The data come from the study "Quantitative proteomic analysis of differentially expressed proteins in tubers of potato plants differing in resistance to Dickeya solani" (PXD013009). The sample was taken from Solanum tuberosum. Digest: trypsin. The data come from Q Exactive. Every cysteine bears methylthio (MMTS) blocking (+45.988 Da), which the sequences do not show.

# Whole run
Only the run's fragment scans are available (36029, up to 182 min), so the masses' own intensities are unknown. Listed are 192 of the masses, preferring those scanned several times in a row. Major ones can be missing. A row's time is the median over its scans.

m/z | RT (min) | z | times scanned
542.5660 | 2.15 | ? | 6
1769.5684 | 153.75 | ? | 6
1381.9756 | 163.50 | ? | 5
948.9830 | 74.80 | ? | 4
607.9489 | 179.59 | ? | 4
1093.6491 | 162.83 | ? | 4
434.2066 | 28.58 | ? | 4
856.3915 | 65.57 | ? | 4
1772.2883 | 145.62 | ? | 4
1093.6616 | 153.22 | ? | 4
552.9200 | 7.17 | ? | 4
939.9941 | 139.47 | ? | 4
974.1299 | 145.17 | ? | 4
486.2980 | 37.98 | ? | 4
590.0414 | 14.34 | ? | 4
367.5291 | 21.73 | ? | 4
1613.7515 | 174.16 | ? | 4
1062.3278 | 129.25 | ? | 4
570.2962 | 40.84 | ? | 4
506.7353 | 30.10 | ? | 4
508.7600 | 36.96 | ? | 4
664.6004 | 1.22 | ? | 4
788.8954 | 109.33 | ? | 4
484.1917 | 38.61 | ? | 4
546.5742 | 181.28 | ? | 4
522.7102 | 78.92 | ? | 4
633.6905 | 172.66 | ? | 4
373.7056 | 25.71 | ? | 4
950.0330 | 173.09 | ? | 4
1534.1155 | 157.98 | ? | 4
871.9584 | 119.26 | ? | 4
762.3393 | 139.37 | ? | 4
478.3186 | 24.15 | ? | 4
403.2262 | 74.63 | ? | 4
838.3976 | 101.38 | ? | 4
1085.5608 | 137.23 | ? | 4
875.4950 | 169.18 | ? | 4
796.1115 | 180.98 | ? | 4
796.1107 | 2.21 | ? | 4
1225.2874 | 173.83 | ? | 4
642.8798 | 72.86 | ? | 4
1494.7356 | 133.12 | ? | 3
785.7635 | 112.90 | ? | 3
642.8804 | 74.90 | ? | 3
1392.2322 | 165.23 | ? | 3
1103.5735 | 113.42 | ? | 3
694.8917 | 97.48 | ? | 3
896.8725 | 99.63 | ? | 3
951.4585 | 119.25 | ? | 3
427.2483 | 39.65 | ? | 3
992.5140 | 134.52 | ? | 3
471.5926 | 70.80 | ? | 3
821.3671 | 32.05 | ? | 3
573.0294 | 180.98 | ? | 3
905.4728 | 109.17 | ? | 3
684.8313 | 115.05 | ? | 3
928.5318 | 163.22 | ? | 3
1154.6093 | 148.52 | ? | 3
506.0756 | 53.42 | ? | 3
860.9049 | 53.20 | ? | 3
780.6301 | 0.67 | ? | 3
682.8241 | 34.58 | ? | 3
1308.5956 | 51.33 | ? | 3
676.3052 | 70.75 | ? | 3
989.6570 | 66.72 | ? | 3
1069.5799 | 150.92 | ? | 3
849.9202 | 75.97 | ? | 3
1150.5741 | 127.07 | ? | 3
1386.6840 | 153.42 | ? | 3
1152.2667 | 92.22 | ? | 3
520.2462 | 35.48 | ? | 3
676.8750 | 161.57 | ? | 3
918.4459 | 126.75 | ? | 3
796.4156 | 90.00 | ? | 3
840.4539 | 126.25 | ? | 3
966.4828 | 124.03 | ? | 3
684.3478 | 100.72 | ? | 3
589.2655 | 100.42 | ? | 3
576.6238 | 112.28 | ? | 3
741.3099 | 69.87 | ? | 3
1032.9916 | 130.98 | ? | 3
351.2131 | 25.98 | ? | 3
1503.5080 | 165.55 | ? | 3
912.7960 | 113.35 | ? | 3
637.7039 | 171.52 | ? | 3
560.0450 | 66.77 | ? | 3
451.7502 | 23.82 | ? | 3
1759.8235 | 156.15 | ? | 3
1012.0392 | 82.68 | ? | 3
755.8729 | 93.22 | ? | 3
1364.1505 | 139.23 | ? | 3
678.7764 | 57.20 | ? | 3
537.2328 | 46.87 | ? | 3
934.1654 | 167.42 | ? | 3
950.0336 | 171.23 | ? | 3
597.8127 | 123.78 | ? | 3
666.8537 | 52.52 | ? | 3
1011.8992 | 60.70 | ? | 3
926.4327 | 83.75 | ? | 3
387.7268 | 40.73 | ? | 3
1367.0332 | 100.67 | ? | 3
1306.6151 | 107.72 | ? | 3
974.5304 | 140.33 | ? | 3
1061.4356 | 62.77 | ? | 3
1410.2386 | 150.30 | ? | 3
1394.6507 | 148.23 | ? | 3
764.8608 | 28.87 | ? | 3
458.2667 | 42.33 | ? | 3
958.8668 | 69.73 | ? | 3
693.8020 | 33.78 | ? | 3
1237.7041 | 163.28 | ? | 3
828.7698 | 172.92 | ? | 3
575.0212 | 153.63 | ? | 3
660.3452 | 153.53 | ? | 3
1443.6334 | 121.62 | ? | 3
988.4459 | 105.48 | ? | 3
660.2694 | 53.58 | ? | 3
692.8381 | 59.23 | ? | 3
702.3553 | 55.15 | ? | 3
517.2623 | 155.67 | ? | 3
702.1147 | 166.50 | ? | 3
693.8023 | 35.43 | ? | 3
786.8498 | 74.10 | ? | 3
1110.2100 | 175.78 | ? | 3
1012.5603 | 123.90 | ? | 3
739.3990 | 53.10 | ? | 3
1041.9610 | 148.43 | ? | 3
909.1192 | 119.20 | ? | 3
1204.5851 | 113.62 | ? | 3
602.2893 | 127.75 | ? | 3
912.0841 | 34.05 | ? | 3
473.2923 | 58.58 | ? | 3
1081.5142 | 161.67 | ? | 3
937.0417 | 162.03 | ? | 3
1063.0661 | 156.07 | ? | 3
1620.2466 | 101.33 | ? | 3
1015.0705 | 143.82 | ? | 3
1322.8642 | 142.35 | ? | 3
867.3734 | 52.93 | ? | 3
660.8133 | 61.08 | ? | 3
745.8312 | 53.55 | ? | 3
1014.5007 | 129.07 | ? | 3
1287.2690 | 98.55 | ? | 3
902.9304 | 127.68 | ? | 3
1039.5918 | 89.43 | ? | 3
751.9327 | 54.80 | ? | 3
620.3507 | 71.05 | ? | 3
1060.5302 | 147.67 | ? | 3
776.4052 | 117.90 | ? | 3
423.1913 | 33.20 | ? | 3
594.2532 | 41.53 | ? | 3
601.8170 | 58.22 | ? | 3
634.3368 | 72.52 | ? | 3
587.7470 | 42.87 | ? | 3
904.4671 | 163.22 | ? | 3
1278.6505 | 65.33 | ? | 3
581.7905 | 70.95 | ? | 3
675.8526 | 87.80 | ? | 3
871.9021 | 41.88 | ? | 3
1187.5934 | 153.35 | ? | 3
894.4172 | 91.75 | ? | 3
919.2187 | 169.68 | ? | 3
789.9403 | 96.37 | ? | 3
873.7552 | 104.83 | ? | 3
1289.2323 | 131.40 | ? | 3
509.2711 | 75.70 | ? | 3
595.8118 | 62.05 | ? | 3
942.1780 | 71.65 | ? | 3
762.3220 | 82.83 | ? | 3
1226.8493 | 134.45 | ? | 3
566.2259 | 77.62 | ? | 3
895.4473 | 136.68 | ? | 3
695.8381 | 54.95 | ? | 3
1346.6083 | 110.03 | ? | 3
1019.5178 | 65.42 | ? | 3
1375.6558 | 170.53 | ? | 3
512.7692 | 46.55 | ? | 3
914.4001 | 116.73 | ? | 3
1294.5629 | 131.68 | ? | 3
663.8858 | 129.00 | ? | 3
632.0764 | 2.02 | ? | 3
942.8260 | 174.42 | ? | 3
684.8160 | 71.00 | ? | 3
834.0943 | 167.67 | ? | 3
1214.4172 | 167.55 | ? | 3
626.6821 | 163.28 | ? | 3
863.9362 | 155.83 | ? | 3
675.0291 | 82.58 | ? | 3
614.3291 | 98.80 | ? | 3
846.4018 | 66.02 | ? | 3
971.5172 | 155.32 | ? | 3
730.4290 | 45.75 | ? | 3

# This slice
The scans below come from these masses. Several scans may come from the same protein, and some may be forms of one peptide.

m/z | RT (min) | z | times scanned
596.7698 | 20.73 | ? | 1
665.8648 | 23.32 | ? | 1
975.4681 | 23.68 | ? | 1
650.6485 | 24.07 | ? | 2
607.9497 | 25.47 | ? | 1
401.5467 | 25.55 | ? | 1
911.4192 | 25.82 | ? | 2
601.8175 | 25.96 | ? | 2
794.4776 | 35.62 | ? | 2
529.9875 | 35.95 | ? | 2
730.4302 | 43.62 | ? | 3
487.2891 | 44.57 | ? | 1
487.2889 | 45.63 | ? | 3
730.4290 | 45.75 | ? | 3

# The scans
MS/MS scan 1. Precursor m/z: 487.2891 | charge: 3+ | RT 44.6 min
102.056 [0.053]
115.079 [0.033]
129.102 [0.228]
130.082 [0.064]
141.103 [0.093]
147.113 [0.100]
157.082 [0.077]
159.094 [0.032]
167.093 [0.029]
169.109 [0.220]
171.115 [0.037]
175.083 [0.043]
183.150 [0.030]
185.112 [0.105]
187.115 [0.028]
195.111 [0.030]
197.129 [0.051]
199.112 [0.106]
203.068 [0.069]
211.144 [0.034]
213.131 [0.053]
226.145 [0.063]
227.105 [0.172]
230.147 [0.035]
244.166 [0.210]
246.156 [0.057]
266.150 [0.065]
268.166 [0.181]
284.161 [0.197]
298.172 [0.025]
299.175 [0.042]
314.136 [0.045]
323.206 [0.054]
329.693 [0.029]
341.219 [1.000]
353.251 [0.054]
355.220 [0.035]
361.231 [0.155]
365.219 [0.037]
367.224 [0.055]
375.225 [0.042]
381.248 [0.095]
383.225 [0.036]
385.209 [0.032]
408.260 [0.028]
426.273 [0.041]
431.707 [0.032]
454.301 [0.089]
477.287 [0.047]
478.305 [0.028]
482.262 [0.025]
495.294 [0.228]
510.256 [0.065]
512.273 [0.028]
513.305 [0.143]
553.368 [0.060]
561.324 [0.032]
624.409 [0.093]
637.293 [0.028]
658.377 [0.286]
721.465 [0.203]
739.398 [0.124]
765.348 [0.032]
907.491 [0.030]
Assignments:
y1	147.113
y2	244.166
y3	341.219
y3++	171.115
y4	454.301
y5	553.368
y6	624.409
y7	721.465
y7++	361.231
b2	230.147
b4	426.273
b5	513.305
b7	739.398
b9	907.491
y1-H2O	129.102
y3-H2O	323.206
b4-H2O	408.260
b5-H2O	495.294
internal IP-CO	183.150
internal PV	197.129
internal IP	211.144
internal PE	227.105
internal PVS-H2O	266.150
internal PAV	268.166
internal PVS	284.161
internal SPE	314.136
internal PAVI	381.248
internal TPVS	385.209
internal PAVIP	478.305
internal PVSPE	510.256
immonium E	102.056
Match: KTPVSPEPAVIPPK
Assignment confidence: 0.99
Protein: Alpha-1,4 glucan phosphorylase L-1 isozyme, chloroplastic/amyloplastic (P04045)

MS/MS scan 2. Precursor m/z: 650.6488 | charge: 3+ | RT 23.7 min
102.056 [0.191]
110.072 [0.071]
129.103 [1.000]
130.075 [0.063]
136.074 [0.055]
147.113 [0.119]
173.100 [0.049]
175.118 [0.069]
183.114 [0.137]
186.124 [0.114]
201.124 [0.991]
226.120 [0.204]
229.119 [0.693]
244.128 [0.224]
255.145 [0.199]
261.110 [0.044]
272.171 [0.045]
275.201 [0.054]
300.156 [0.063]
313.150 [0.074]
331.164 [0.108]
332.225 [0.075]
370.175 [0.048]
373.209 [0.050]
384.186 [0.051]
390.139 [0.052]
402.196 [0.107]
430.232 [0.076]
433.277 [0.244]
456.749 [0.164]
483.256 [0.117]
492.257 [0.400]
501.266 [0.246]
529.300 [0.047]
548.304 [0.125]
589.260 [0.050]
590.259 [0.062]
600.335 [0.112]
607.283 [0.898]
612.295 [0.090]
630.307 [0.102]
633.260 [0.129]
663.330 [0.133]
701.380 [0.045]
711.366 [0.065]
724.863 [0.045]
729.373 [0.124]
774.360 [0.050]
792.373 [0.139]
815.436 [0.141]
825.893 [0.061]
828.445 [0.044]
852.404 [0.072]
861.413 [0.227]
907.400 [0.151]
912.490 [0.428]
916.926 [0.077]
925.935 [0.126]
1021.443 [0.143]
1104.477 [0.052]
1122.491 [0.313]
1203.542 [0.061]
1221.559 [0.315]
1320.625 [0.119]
Assignments:
y1	147.113
y3	332.225
y4	433.277
y5	548.304
y6	663.330
y7	792.373
y8	907.400
y9	1021.443
y10	1122.491
y11	1221.559
y12	1320.625
y13++	724.863
y15++	825.893
y16++	861.413
y17++	925.935
b2	229.119
b3	300.156
b6	630.307
b7	729.373
b8	828.445
y1-H2O	129.103
y7-H2O	774.360
y10-H2O	1104.477
y11-H2O	1203.542
y16-H2O++	852.404
y17-H2O++	916.926
b6-H2O	612.295
b7-H2O	711.366
a2	201.124
a7	701.380
internal GK	186.124
internal DK	244.128
internal ASDK	402.196
internal SDKV	430.232
immonium E	102.056
Match: VEASDKVVTNDEDDTGKK
Assignment confidence: 0.99
Protein: Alpha-1,4 glucan phosphorylase L-1 isozyme, chloroplastic/amyloplastic (P04045)

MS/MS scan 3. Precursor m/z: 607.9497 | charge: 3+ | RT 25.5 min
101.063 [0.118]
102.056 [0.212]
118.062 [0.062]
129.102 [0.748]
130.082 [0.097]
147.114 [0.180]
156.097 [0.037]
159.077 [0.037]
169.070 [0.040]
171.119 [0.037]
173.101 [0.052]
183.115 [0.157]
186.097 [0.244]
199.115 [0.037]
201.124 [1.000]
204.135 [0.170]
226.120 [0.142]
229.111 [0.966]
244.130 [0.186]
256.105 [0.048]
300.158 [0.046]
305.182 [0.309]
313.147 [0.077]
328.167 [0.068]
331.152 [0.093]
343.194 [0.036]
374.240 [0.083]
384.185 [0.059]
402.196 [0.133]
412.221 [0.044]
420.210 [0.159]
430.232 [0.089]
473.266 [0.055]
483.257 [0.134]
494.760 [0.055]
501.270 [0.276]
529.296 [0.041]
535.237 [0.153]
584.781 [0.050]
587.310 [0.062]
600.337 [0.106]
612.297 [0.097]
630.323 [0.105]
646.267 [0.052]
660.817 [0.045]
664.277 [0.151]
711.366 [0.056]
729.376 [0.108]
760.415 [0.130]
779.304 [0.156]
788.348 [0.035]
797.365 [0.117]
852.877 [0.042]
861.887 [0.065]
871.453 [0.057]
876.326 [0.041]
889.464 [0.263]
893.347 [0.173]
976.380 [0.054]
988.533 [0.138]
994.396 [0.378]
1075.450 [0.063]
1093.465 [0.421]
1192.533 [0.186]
Compared with scan 2, the neutral mass is about 128.10 Da lighter. Shared peaks include that scan's b3, b7 and y1. Moved by the same mass: that scan's y3 to 204.135 (y2 here), y4 to 305.182 (y3 here), y5 to 420.210 (y4 here), y6 to 535.237 (y5 here), y7 to 664.277 (y6 here).
Assignments:
y1	147.114
y2	204.135
y3	305.182
y4	420.210
y5	535.237
y6	664.277
y7	779.304
y8	893.347
y9	994.396
y10	1093.465
y11	1192.533
y12++	660.817
y15++	797.365
y16++	861.887
b3	300.158
b7	729.376
y1-H2O	129.102
y4-H2O	402.196
y6-H2O	646.267
y8-NH3	876.326
y9-H2O	976.380
y10-H2O	1075.450
y16-H2O++	852.877
b6-H2O	612.297
b7-H2O	711.366
a2	201.124
internal AS	159.077
internal DK	244.130
internal SDKV	430.232
immonium E	102.056
Match: VEASDKVVTNDEDDTGK
Assignment confidence: 0.99
Protein: Alpha-1,4 glucan phosphorylase L-1 isozyme, chloroplastic/amyloplastic (P04045)

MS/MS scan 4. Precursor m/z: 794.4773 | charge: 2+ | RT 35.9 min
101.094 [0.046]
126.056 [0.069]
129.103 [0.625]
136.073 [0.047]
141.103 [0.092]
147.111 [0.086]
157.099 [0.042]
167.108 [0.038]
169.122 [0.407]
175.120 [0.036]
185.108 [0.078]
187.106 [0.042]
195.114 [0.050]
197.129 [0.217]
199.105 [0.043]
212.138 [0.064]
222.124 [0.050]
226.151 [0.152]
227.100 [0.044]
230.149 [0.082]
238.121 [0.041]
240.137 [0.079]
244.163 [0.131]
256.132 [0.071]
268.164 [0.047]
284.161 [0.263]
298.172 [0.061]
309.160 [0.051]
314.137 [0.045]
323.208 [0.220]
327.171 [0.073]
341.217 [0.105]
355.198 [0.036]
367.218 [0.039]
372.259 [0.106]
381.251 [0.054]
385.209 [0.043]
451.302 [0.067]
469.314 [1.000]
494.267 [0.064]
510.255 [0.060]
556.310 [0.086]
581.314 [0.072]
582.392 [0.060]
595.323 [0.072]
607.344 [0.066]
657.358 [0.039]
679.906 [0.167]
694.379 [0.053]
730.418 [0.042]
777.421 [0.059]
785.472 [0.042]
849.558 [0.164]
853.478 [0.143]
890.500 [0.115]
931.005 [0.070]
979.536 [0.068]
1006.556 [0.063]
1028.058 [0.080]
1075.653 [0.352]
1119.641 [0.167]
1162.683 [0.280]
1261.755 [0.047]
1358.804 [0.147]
Relative to scan 1, the neutral mass is about 128.09 Da heavier. Shared peaks include that scan's b2 and y1. Moved by the same mass: scan 1's y2 to 372.259 (y3 here), y3 to 469.314 (y4 here), y4 to 582.392 (y5 here), y7 to 849.558 (y8 here).
Assignments:
y1	147.111
y3	372.259
y4	469.314
y5	582.392
y8	849.558
y10	1075.653
y11	1162.683
y12	1261.755
y13	1358.804
y13++	679.906
b2	230.149
b10	1006.556
b11	1119.641
y1-H2O	129.103
y4-H2O	451.302
b2-H2O	212.138
p-H2O++	785.472
internal PAV	268.164
internal PVS	284.161
internal SPE	314.137
internal PPK	323.208
internal PAVI	381.251
internal TPVS	385.209
internal PVSPE	510.255
internal PEPAVI	607.344
Match: KTPVSPEPAVIPPKK
Assignment confidence: 0.99
Protein: Alpha-1,4 glucan phosphorylase L-1 isozyme, chloroplastic/amyloplastic (P04045)

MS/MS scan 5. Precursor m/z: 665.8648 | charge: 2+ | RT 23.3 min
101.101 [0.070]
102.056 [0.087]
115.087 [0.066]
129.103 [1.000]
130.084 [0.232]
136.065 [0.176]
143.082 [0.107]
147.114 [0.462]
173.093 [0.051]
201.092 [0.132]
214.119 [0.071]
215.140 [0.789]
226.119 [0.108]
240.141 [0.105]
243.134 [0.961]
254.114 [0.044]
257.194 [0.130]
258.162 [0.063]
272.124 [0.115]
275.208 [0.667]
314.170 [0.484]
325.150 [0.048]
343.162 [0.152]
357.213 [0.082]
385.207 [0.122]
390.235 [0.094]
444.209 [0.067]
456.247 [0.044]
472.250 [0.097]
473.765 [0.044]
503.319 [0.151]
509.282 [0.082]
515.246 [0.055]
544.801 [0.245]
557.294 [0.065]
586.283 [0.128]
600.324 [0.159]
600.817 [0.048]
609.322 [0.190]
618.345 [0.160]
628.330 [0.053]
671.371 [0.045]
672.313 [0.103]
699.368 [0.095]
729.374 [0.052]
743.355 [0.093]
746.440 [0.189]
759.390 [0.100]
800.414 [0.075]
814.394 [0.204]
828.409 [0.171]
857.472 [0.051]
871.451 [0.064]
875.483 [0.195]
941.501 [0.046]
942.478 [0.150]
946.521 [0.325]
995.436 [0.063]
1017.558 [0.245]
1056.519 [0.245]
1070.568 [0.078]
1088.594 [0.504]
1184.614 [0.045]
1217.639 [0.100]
Assignments:
y1	147.114
y2	275.208
y3	390.235
y4	503.319
y5	618.345
y6	746.440
y7	875.483
y8	946.521
y8++	473.765
y9	1017.558
y9++	509.282
y10	1088.594
y10++	544.801
y11	1217.639
y11++	609.322
b2	243.134
b3	314.170
b4	385.207
b5	456.247
b8	828.409
b9	941.501
b10	1056.519
b11	1184.614
y1-H2O	129.103
y1-NH3	130.084
y7-H2O	857.472
a2	215.140
a4	357.213
a8	800.414
internal AA-CO	115.087
internal AA	143.082
internal AAA	214.119
internal EAA-H2O	254.114
internal EAA	272.124
internal EAAA	343.162
internal AEKD	444.209
immonium E	102.056
Match: IEAAAEKDIDKK
Assignment confidence: 0.99
Protein: Alpha-1,4 glucan phosphorylase L-1 isozyme, chloroplastic/amyloplastic (P04045)

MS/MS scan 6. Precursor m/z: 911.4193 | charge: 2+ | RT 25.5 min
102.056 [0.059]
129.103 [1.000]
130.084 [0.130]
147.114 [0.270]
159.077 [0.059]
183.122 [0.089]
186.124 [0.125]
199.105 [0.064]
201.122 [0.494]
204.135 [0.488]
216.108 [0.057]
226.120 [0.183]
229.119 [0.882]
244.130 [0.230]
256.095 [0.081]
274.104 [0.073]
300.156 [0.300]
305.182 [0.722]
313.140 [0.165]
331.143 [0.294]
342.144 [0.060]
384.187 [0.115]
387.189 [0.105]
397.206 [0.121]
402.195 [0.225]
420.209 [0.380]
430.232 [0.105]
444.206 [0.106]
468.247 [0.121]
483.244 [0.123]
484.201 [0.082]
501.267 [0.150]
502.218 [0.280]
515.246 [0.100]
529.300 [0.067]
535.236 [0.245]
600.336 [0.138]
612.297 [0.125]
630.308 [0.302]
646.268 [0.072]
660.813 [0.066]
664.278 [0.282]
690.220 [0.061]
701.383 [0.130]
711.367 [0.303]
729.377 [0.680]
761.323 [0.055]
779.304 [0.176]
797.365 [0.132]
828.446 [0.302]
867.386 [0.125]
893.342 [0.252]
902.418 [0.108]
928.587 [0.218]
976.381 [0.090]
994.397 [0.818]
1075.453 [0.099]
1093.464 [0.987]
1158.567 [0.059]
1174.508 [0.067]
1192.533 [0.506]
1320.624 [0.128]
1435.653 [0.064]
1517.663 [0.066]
Same neutral mass as scan 3, at another charge and at about the same time. The peaks in common include scan 3's y6, y7, y8, y9, y10, y11, y12++ and y15++.
Assignments:
y1	147.114
y2	204.135
y3	305.182
y4	420.209
y5	535.236
y6	664.278
y7	779.304
y8	893.342
y9	994.397
y10	1093.464
y11	1192.533
y12	1320.624
y12++	660.813
y13	1435.653
y15++	797.365
b2	229.119
b3	300.156
b4	387.189
b5	502.218
b6	630.308
b7	729.377
b8	828.446
b11	1158.567
b14	1517.663
y1-H2O	129.103
y1-NH3	130.084
y2-H2O	186.124
y4-H2O	402.195
y6-H2O	646.268
y9-H2O	976.381
y10-H2O	1075.453
b5-H2O	484.201
b6-H2O	612.297
b7-H2O	711.367
a2	201.122
a7	701.383
p-H2O++	902.418
internal AS	159.077
internal DK	244.130
internal ASD	274.104
internal SDKV	430.232
immonium E	102.056
Match: VEASDKVVTNDEDDTGK
Assignment confidence: 0.99
Protein: Alpha-1,4 glucan phosphorylase L-1 isozyme, chloroplastic/amyloplastic (P04045)

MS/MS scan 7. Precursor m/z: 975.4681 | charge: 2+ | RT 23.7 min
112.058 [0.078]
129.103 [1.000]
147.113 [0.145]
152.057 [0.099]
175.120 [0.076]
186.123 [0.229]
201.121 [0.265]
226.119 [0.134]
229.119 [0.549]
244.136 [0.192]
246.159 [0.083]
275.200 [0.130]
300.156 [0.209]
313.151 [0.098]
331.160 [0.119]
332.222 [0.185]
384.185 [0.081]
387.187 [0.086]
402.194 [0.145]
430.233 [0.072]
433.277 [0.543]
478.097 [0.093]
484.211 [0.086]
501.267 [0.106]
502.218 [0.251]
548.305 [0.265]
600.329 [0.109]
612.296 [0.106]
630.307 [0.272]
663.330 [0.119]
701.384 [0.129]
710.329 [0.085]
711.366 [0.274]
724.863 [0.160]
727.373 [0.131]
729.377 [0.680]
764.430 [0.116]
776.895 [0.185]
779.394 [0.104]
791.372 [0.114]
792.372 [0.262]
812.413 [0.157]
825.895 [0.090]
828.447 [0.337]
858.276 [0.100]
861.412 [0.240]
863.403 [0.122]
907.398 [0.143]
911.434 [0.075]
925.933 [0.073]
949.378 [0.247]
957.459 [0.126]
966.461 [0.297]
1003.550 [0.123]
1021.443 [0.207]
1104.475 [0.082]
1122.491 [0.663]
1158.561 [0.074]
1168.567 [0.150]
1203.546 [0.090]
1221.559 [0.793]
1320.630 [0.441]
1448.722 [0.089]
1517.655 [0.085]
The same neutral mass as scan 2, at another charge and at about the same time. Recurring here: that scan's y9, y10, y11, y12, y13++, y15++, y16++ and y17++.
Assignments:
y1	147.113
y4	433.277
y5	548.305
y6	663.330
y7	792.372
y8	907.398
y9	1021.443
y10	1122.491
y11	1221.559
y12	1320.630
y13	1448.722
y13++	724.863
y15++	825.895
y16++	861.412
y17++	925.933
b2	229.119
b3	300.156
b4	387.187
b5	502.218
b6	630.307
b7	729.377
b8	828.447
b11	1158.561
b14	1517.655
y1-H2O	129.103
y10-H2O	1104.475
y11-H2O	1203.546
b6-H2O	612.296
b7-H2O	711.366
a2	201.121
a7	701.384
p-H2O++	966.461
internal GK	186.123
internal SDK-H2O	313.151
internal SDK	331.160
internal SDKV	430.233
Match: VEASDKVVTNDEDDTGKK
Assignment confidence: 0.99
Protein: Alpha-1,4 glucan phosphorylase L-1 isozyme, chloroplastic/amyloplastic (P04045)

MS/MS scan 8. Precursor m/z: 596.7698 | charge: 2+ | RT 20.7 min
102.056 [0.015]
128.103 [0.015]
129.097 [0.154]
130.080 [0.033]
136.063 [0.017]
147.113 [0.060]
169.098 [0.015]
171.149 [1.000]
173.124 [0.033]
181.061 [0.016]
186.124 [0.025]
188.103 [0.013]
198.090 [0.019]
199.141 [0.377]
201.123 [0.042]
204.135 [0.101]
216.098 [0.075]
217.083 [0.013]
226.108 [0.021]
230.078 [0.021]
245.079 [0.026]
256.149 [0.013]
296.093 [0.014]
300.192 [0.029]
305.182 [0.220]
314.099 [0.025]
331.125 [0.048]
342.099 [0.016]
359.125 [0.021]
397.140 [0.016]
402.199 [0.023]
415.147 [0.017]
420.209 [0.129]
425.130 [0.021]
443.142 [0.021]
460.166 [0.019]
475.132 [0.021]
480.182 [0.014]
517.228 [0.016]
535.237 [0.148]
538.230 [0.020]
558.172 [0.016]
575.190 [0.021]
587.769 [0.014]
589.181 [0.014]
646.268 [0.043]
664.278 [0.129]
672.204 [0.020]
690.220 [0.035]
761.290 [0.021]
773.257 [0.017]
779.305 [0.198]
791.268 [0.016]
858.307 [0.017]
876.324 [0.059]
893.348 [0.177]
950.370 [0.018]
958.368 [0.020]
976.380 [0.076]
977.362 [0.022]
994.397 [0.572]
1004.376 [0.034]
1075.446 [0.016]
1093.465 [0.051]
Against scan 6, this peptide measures about 629.30 Da lighter. Recurring here: that scan's y3, y4, y5, y6, y7, y8, y9 and y10. Shifted by that mass: that scan's b8 to 199.141 (b2 here).
Assignments:
y1	147.113
y2	204.135
y3	305.182
y4	420.209
y5	535.237
y6	664.278
y7	779.305
y8	893.348
y9	994.397
y10	1093.465
b2	199.141
b3	300.192
y2-H2O	186.124
y4-H2O	402.199
y5-H2O	517.228
y6-H2O	646.268
y7-H2O	761.290
y8-NH3	876.324
y9-H2O	976.380
y9-NH3	977.362
y10-H2O	1075.446
y10-H2O++	538.230
a2	171.149
p-H2O++	587.769
internal TN-CO	188.103
internal VT	201.123
internal TN	216.098
internal DT	217.083
internal ND	230.078
internal DE	245.079
internal TND	331.125
internal TNDE	460.166
internal DEDD	475.132
immonium E	102.056
Match: VVTNDEDDTGK
Assignment confidence: 0.99
Protein: Alpha-1,4 glucan phosphorylase L-1 isozyme, chloroplastic/amyloplastic (P04045)

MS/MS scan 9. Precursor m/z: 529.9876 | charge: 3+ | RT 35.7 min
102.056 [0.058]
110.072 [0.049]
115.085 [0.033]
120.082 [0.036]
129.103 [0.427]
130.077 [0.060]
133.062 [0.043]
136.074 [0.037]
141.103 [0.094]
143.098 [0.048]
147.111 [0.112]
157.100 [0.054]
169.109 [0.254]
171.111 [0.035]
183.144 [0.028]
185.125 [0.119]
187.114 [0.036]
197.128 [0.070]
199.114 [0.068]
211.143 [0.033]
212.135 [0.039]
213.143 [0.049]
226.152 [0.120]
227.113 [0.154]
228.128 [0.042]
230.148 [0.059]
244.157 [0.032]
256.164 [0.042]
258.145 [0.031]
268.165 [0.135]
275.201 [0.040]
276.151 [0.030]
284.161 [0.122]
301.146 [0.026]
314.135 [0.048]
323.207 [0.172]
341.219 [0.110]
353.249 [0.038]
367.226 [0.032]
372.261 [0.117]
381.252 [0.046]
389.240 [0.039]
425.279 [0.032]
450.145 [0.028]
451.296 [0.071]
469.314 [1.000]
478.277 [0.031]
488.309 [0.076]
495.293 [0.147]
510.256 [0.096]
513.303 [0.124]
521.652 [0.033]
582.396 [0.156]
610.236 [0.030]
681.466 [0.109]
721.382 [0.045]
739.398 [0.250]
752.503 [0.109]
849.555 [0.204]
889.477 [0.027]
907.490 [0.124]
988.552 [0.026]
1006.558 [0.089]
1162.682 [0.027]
Same neutral mass as scan 4, in a different charge state and at about the same time. Recurring here: scan 4's b2, b10, y1, y3, y4, y5, y8 and y11.
Assignments:
y1	147.111
y3	372.261
y4	469.314
y5	582.396
y6	681.466
y7	752.503
y8	849.555
y8++	425.279
y11	1162.682
b2	230.148
b5	513.303
b7	739.398
b9	907.490
b10	1006.558
y1-H2O	129.103
b5-H2O	495.293
b7-H2O	721.382
b9-H2O	889.477
b10-H2O	988.552
internal AV	171.111
internal PV	197.128
internal IP	211.143
internal PAV	268.165
internal PVS	284.161
internal SPE	314.135
internal PPK	323.207
internal PAVI	381.252
internal PVSPE	510.256
immonium E	102.056
Match: KTPVSPEPAVIPPKK
Assignment confidence: 0.99
Protein: Alpha-1,4 glucan phosphorylase L-1 isozyme, chloroplastic/amyloplastic (P04045)

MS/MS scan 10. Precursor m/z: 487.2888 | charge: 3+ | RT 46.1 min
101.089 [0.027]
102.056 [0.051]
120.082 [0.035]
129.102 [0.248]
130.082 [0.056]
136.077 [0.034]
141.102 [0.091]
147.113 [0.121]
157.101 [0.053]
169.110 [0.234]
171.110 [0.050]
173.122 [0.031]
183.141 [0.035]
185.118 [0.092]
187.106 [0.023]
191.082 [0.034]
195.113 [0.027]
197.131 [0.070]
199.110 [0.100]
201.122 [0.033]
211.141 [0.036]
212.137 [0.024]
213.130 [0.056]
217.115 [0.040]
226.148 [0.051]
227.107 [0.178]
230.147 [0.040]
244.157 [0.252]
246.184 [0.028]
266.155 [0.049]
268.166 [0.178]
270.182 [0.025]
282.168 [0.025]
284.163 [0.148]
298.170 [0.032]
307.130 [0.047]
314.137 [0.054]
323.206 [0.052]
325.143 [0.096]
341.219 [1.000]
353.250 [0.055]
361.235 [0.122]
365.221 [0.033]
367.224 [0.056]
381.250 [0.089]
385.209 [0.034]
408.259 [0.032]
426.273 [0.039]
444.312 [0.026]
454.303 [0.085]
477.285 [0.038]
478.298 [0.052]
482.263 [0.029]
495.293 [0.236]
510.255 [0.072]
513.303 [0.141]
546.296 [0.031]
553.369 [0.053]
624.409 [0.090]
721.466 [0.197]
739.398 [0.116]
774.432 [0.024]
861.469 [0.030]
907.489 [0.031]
The same precursor as scan 1, but 2 min later. Recurring here: that scan's y1, y3, y3++, y4, y5, y6, y7 and y7++.
Assignments:
y1	147.113
y3	341.219
y3++	171.110
y4	454.303
y5	553.369
y6	624.409
y7	721.466
y7++	361.235
b2	230.147
b4	426.273
b5	513.303
b7	739.398
b9	907.489
y1-H2O	129.102
y3-H2O	323.206
b2-H2O	212.137
b4-H2O	408.259
b5-H2O	495.293
internal VS	187.106
internal PP	195.113
internal PV	197.131
internal PAV	268.166
internal PVS	284.163
internal SPE	314.137
internal PAVI	381.250
internal TPVS	385.209
internal PVSPE	510.255
immonium E	102.056
Match: KTPVSPEPAVIPPK
Assignment confidence: 0.99
Protein: Alpha-1,4 glucan phosphorylase L-1 isozyme, chloroplastic/amyloplastic (P04045)

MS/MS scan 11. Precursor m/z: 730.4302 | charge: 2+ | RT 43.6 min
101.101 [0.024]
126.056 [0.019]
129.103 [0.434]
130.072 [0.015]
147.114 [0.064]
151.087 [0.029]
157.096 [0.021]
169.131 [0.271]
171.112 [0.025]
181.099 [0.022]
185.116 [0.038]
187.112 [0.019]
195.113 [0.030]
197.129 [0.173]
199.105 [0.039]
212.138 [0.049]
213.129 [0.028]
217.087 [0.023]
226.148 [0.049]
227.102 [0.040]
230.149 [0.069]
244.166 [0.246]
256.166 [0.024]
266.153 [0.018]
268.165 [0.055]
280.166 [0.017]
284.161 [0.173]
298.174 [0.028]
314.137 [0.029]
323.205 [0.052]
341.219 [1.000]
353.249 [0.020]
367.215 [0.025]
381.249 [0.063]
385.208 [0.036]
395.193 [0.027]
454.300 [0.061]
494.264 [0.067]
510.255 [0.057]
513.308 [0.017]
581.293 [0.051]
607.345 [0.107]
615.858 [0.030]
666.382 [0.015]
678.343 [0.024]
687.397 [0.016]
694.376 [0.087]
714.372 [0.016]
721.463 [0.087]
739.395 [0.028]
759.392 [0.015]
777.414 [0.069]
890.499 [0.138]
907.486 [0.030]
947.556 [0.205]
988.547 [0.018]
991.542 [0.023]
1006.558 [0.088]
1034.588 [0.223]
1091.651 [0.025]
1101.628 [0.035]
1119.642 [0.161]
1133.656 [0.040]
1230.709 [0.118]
Same neutral mass as scan 1, in a different charge state. The peaks in common include that scan's b5, b7, b9, y1, y2, y3, y4 and y7.
Assignments:
y1	147.114
y2	244.166
y3	341.219
y4	454.300
y7	721.463
y9	947.556
y10	1034.588
y11	1133.656
y12	1230.709
y12++	615.858
y13++	666.382
b2	230.149
b5	513.308
b7	739.395
b9	907.486
b10	1006.558
b11	1119.642
y1-H2O	129.103
y12-NH3++	607.345
b2-H2O	212.138
b10-H2O	988.547
b11-H2O	1101.628
a11	1091.651
internal AV	171.112
internal PP	195.113
internal PV	197.129
internal PE	227.102
internal PAV	268.165
internal TPV-H2O	280.166
internal PVS	284.161
internal TPV	298.174
internal SPE	314.137
internal PAVI	381.249
internal TPVS	385.208
internal PEPA	395.193
internal PEPAV	494.264
internal PVSPE	510.255
Match: KTPVSPEPAVIPPK
Assignment confidence: 0.99
Protein: Alpha-1,4 glucan phosphorylase L-1 isozyme, chloroplastic/amyloplastic (P04045)

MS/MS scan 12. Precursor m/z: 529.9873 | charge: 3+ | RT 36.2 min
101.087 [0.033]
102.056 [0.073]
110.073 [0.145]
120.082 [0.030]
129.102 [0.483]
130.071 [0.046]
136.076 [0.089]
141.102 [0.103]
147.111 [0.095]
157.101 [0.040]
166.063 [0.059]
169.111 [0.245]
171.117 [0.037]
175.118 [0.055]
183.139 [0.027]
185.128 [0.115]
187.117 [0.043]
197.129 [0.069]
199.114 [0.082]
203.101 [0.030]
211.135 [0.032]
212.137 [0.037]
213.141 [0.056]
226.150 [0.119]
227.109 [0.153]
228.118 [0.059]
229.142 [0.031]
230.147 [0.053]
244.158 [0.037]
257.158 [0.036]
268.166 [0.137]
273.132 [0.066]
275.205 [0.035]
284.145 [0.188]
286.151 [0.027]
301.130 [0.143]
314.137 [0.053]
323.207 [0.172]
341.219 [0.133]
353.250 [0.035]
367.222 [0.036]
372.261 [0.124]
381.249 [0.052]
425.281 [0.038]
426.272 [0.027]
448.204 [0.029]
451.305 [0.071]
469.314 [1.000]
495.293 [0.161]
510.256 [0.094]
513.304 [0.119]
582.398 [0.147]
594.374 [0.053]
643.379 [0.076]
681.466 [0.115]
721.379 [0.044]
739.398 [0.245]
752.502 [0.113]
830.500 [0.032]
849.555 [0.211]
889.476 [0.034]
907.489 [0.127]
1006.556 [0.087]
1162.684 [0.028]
The same neutral mass as scan 4, at another charge and at about the same time. Recurring here: that scan's b2, b10, y1, y3, y4, y5, y8 and y11.
Assignments:
y1	147.111
y2	275.205
y3	372.261
y4	469.314
y5	582.398
y6	681.466
y7	752.502
y8	849.555
y8++	425.281
y11	1162.684
b2	230.147
b4	426.272
b5	513.304
b5++	257.158
b7	739.398
b9	907.489
b10	1006.556
y1-H2O	129.102
y4-H2O	451.305
b2-H2O	212.137
b5-H2O	495.293
b9-H2O	889.476
internal PV	197.129
internal PAV	268.166
internal SPE	314.137
internal PPK	323.207
internal PAVI	381.249
internal PVSPE	510.256
immonium E	102.056
Match: KTPVSPEPAVIPPKK
Assignment confidence: 0.99
Protein: Alpha-1,4 glucan phosphorylase L-1 isozyme, chloroplastic/amyloplastic (P04045)

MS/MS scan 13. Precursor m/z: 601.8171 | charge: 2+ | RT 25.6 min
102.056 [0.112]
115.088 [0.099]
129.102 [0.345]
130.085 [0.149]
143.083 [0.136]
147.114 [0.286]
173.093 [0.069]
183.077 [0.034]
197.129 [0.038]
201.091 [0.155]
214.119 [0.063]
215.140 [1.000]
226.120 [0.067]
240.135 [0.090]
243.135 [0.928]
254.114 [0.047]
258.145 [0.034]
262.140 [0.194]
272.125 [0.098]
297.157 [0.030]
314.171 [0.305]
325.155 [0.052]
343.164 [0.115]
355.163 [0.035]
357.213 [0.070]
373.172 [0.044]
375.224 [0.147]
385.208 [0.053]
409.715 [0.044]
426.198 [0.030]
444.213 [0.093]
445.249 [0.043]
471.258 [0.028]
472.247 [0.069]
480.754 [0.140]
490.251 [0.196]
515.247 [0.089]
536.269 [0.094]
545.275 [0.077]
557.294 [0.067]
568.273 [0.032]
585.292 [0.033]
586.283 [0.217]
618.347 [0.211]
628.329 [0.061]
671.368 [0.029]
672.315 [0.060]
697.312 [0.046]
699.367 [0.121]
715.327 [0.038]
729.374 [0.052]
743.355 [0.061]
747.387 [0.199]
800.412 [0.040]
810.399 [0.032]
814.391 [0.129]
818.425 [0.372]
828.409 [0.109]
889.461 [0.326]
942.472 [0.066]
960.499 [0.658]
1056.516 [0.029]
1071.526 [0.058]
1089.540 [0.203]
Against scan 5, this peptide measures about 128.10 Da lighter. Shared peaks include scan 5's b2, b3, b4, b8, b10 and y1. Moved by the same mass: that scan's y3 to 262.140 (y2 here), y4 to 375.224 (y3 here), y5 to 490.251 (y4 here), y6 to 618.347 (y5 here), y7 to 747.387 (y6 here).
Assignments:
y1	147.114
y2	262.140
y3	375.224
y4	490.251
y5	618.347
y6	747.387
y7	818.425
y7++	409.715
y8	889.461
y9	960.499
y9++	480.754
y10	1089.540
y10++	545.275
b2	243.135
b3	314.171
b4	385.208
b6	585.292
b8	828.409
b10	1056.516
y1-H2O	129.102
y1-NH3	130.085
y3-H2O	357.213
y4-H2O	472.247
y6-H2O	729.374
y7-H2O	800.412
y10-H2O	1071.526
y10-H2O++	536.269
b8-H2O	810.399
a2	215.140
a6	557.294
internal AA-CO	115.088
internal AA	143.083
internal AAA	214.119
internal EK-H2O	240.135
internal EAA-H2O	254.114
internal EK	258.145
internal EAA	272.125
internal EAAA	343.164
internal EKD-H2O	355.163
internal EKD	373.172
immonium E	102.056
Match: IEAAAEKDIDK
Assignment confidence: 0.99
Protein: Alpha-1,4 glucan phosphorylase L-1 isozyme, chloroplastic/amyloplastic (P04045)

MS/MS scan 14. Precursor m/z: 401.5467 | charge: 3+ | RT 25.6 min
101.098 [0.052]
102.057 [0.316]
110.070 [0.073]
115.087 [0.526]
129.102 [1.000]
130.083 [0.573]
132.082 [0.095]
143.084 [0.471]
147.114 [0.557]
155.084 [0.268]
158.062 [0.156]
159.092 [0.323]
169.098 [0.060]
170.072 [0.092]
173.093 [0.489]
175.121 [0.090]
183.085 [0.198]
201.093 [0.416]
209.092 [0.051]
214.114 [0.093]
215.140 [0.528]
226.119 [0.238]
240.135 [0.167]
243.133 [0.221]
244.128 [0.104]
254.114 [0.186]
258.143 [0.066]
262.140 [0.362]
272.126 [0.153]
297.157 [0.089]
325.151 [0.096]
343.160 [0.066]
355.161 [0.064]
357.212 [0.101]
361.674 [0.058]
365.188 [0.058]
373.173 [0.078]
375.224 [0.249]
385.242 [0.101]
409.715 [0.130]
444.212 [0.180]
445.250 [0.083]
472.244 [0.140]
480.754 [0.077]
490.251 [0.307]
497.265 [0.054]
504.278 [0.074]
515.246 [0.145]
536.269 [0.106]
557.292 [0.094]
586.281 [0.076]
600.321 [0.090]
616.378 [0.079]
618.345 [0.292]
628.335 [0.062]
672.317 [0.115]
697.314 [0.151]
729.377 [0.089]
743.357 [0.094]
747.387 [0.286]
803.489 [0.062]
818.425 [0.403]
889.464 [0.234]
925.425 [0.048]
The same neutral mass as scan 13, at another charge and at about the same time. The peaks in common include that scan's y3, y4, y5, y6, y7, y7++, y8 and y9++.
Assignments:
y1	147.114
y2	262.140
y3	375.224
y4	490.251
y5	618.345
y6	747.387
y7	818.425
y7++	409.715
y8	889.464
y8+++	297.157
y9++	480.754
b2	243.133
y1-H2O	129.102
y2-H2O	244.128
y3-H2O	357.212
y4-H2O	472.244
y6-H2O	729.377
y6-H2O++	365.188
y10-H2O++	536.269
a2	215.140
internal EAA-H2O	254.114
internal EAA	272.126
internal EAAA	343.160
internal EKD-H2O	355.161
internal EKD	373.173
internal AEKD	444.212
immonium E	102.057
Match: IEAAAEKDIDK
Assignment confidence: 0.99
Protein: Alpha-1,4 glucan phosphorylase L-1 isozyme, chloroplastic/amyloplastic (P04045)

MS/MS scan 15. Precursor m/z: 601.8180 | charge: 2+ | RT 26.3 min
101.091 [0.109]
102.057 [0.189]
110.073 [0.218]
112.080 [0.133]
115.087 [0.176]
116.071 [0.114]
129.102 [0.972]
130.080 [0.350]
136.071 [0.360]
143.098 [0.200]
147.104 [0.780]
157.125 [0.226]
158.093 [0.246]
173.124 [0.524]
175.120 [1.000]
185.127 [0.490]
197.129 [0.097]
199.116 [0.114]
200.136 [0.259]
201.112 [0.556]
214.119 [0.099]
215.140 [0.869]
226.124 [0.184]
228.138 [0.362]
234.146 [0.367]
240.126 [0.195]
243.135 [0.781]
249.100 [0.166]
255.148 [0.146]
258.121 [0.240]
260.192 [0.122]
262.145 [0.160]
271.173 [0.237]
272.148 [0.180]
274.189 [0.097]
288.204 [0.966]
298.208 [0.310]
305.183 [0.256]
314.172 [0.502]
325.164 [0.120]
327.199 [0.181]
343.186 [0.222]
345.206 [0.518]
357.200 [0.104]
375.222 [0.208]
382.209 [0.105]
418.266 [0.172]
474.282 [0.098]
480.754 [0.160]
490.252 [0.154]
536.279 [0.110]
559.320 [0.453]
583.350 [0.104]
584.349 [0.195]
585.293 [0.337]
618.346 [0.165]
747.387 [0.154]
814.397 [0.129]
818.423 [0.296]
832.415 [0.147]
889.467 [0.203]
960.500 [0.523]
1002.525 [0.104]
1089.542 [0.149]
The same precursor as scan 13. The peaks in common include scan 13's y4, y5, y6, y7, y8, y9, y9++ and y10.
Assignments:
y3	375.222
y4	490.252
y5	618.346
y6	747.387
y7	818.423
y8	889.467
y9	960.500
y9++	480.754
y10	1089.542
b2	243.135
b3	314.172
b6	585.293
b7++	357.200
y1-H2O	129.102
a2	215.140
internal AAA	214.119
immonium E	102.057
Match: IEAAAEKDIDK
Assignment confidence: 0.99
Protein: Alpha-1,4 glucan phosphorylase L-1 isozyme, chloroplastic/amyloplastic (P04045)

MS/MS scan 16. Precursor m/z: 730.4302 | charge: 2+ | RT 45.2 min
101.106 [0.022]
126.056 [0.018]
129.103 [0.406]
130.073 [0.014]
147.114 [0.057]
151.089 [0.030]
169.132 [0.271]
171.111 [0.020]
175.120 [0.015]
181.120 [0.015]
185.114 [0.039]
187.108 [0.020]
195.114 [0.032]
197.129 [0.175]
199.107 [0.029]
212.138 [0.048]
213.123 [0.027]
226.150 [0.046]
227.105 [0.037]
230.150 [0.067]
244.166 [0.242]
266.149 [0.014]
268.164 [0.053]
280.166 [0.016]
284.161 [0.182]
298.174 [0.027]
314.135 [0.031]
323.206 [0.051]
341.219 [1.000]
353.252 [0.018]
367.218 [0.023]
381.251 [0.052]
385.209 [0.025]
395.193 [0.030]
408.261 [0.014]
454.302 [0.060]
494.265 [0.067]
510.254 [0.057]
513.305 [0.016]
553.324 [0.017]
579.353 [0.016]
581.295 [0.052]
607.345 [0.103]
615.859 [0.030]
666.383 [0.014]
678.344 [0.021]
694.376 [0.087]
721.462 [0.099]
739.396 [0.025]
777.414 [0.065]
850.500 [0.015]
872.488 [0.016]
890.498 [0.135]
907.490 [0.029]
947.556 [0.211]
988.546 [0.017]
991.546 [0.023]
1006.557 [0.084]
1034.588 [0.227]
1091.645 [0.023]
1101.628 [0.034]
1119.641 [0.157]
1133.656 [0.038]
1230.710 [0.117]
Same precursor as scan 11, but 2 min later. The peaks in common include scan 11's y4, y7, y9, y10, y11, y12, y12++ and y13++.
Assignments:
y1	147.114
y2	244.166
y3	341.219
y4	454.302
y7	721.462
y8	850.500
y9	947.556
y10	1034.588
y11	1133.656
y12	1230.710
y12++	615.859
y13++	666.383
b2	230.150
b5	513.305
b7	739.396
b9	907.490
b10	1006.557
b11	1119.641
y1-H2O	129.103
y3-H2O	323.206
y12-NH3++	607.345
b2-H2O	212.138
b2-NH3	213.123
b4-H2O	408.261
b10-H2O	988.546
b11-H2O	1101.628
a1	101.106
a11	1091.645
internal PV-CO	169.132
internal AV	171.111
internal VS	187.108
internal PP	195.114
internal PV	197.129
internal TP	199.107
internal PE	227.105
internal PVS-H2O	266.149
internal PAV	268.164
internal TPV-H2O	280.166
internal PVS	284.161
internal TPV	298.174
internal SPE	314.135
internal PAVI	381.251
internal TPVS	385.209
internal PEPA	395.193
internal PEPAV	494.265
internal PVSPE	510.254
Match: KTPVSPEPAVIPPK
Assignment confidence: 0.99
Protein: Alpha-1,4 glucan phosphorylase L-1 isozyme, chloroplastic/amyloplastic (P04045)

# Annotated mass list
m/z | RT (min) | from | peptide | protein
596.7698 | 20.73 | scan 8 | VVTNDEDDTGK | Alpha-1,4 glucan phosphorylase L-1 isozyme, chloroplastic/amyloplastic (P04045)
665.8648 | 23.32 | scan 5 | IEAAAEKDIDKK | Alpha-1,4 glucan phosphorylase L-1 isozyme, chloroplastic/amyloplastic (P04045)
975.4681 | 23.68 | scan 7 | VEASDKVVTNDEDDTGKK | Alpha-1,4 glucan phosphorylase L-1 isozyme, chloroplastic/amyloplastic (P04045)
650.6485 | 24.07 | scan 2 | VEASDKVVTNDEDDTGKK | Alpha-1,4 glucan phosphorylase L-1 isozyme, chloroplastic/amyloplastic (P04045)
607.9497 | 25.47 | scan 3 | VEASDKVVTNDEDDTGK | Alpha-1,4 glucan phosphorylase L-1 isozyme, chloroplastic/amyloplastic (P04045)
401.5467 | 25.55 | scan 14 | IEAAAEKDIDK | Alpha-1,4 glucan phosphorylase L-1 isozyme, chloroplastic/amyloplastic (P04045)
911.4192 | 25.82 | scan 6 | VEASDKVVTNDEDDTGK | Alpha-1,4 glucan phosphorylase L-1 isozyme, chloroplastic/amyloplastic (P04045)
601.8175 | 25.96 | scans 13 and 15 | IEAAAEKDIDK | Alpha-1,4 glucan phosphorylase L-1 isozyme, chloroplastic/amyloplastic (P04045)
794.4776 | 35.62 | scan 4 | KTPVSPEPAVIPPKK | Alpha-1,4 glucan phosphorylase L-1 isozyme, chloroplastic/amyloplastic (P04045)
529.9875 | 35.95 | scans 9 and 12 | KTPVSPEPAVIPPKK | Alpha-1,4 glucan phosphorylase L-1 isozyme, chloroplastic/amyloplastic (P04045)
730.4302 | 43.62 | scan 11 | KTPVSPEPAVIPPK | Alpha-1,4 glucan phosphorylase L-1 isozyme, chloroplastic/amyloplastic (P04045)
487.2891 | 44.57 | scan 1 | KTPVSPEPAVIPPK | Alpha-1,4 glucan phosphorylase L-1 isozyme, chloroplastic/amyloplastic (P04045)
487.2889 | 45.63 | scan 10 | KTPVSPEPAVIPPK | Alpha-1,4 glucan phosphorylase L-1 isozyme, chloroplastic/amyloplastic (P04045)
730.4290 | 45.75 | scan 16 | KTPVSPEPAVIPPK | Alpha-1,4 glucan phosphorylase L-1 isozyme, chloroplastic/amyloplastic (P04045)

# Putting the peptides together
- Scans 1, 2, 3, 4, 5, 6, 7, 8, 9, 10, 11, 12, 13, 14, 15 and 16: 7 peptides of Alpha-1,4 glucan phosphorylase L-1 isozyme, chloroplastic/amyloplastic (P04045). These scans cover residues 518-535 and 540-565 of its 966 residues.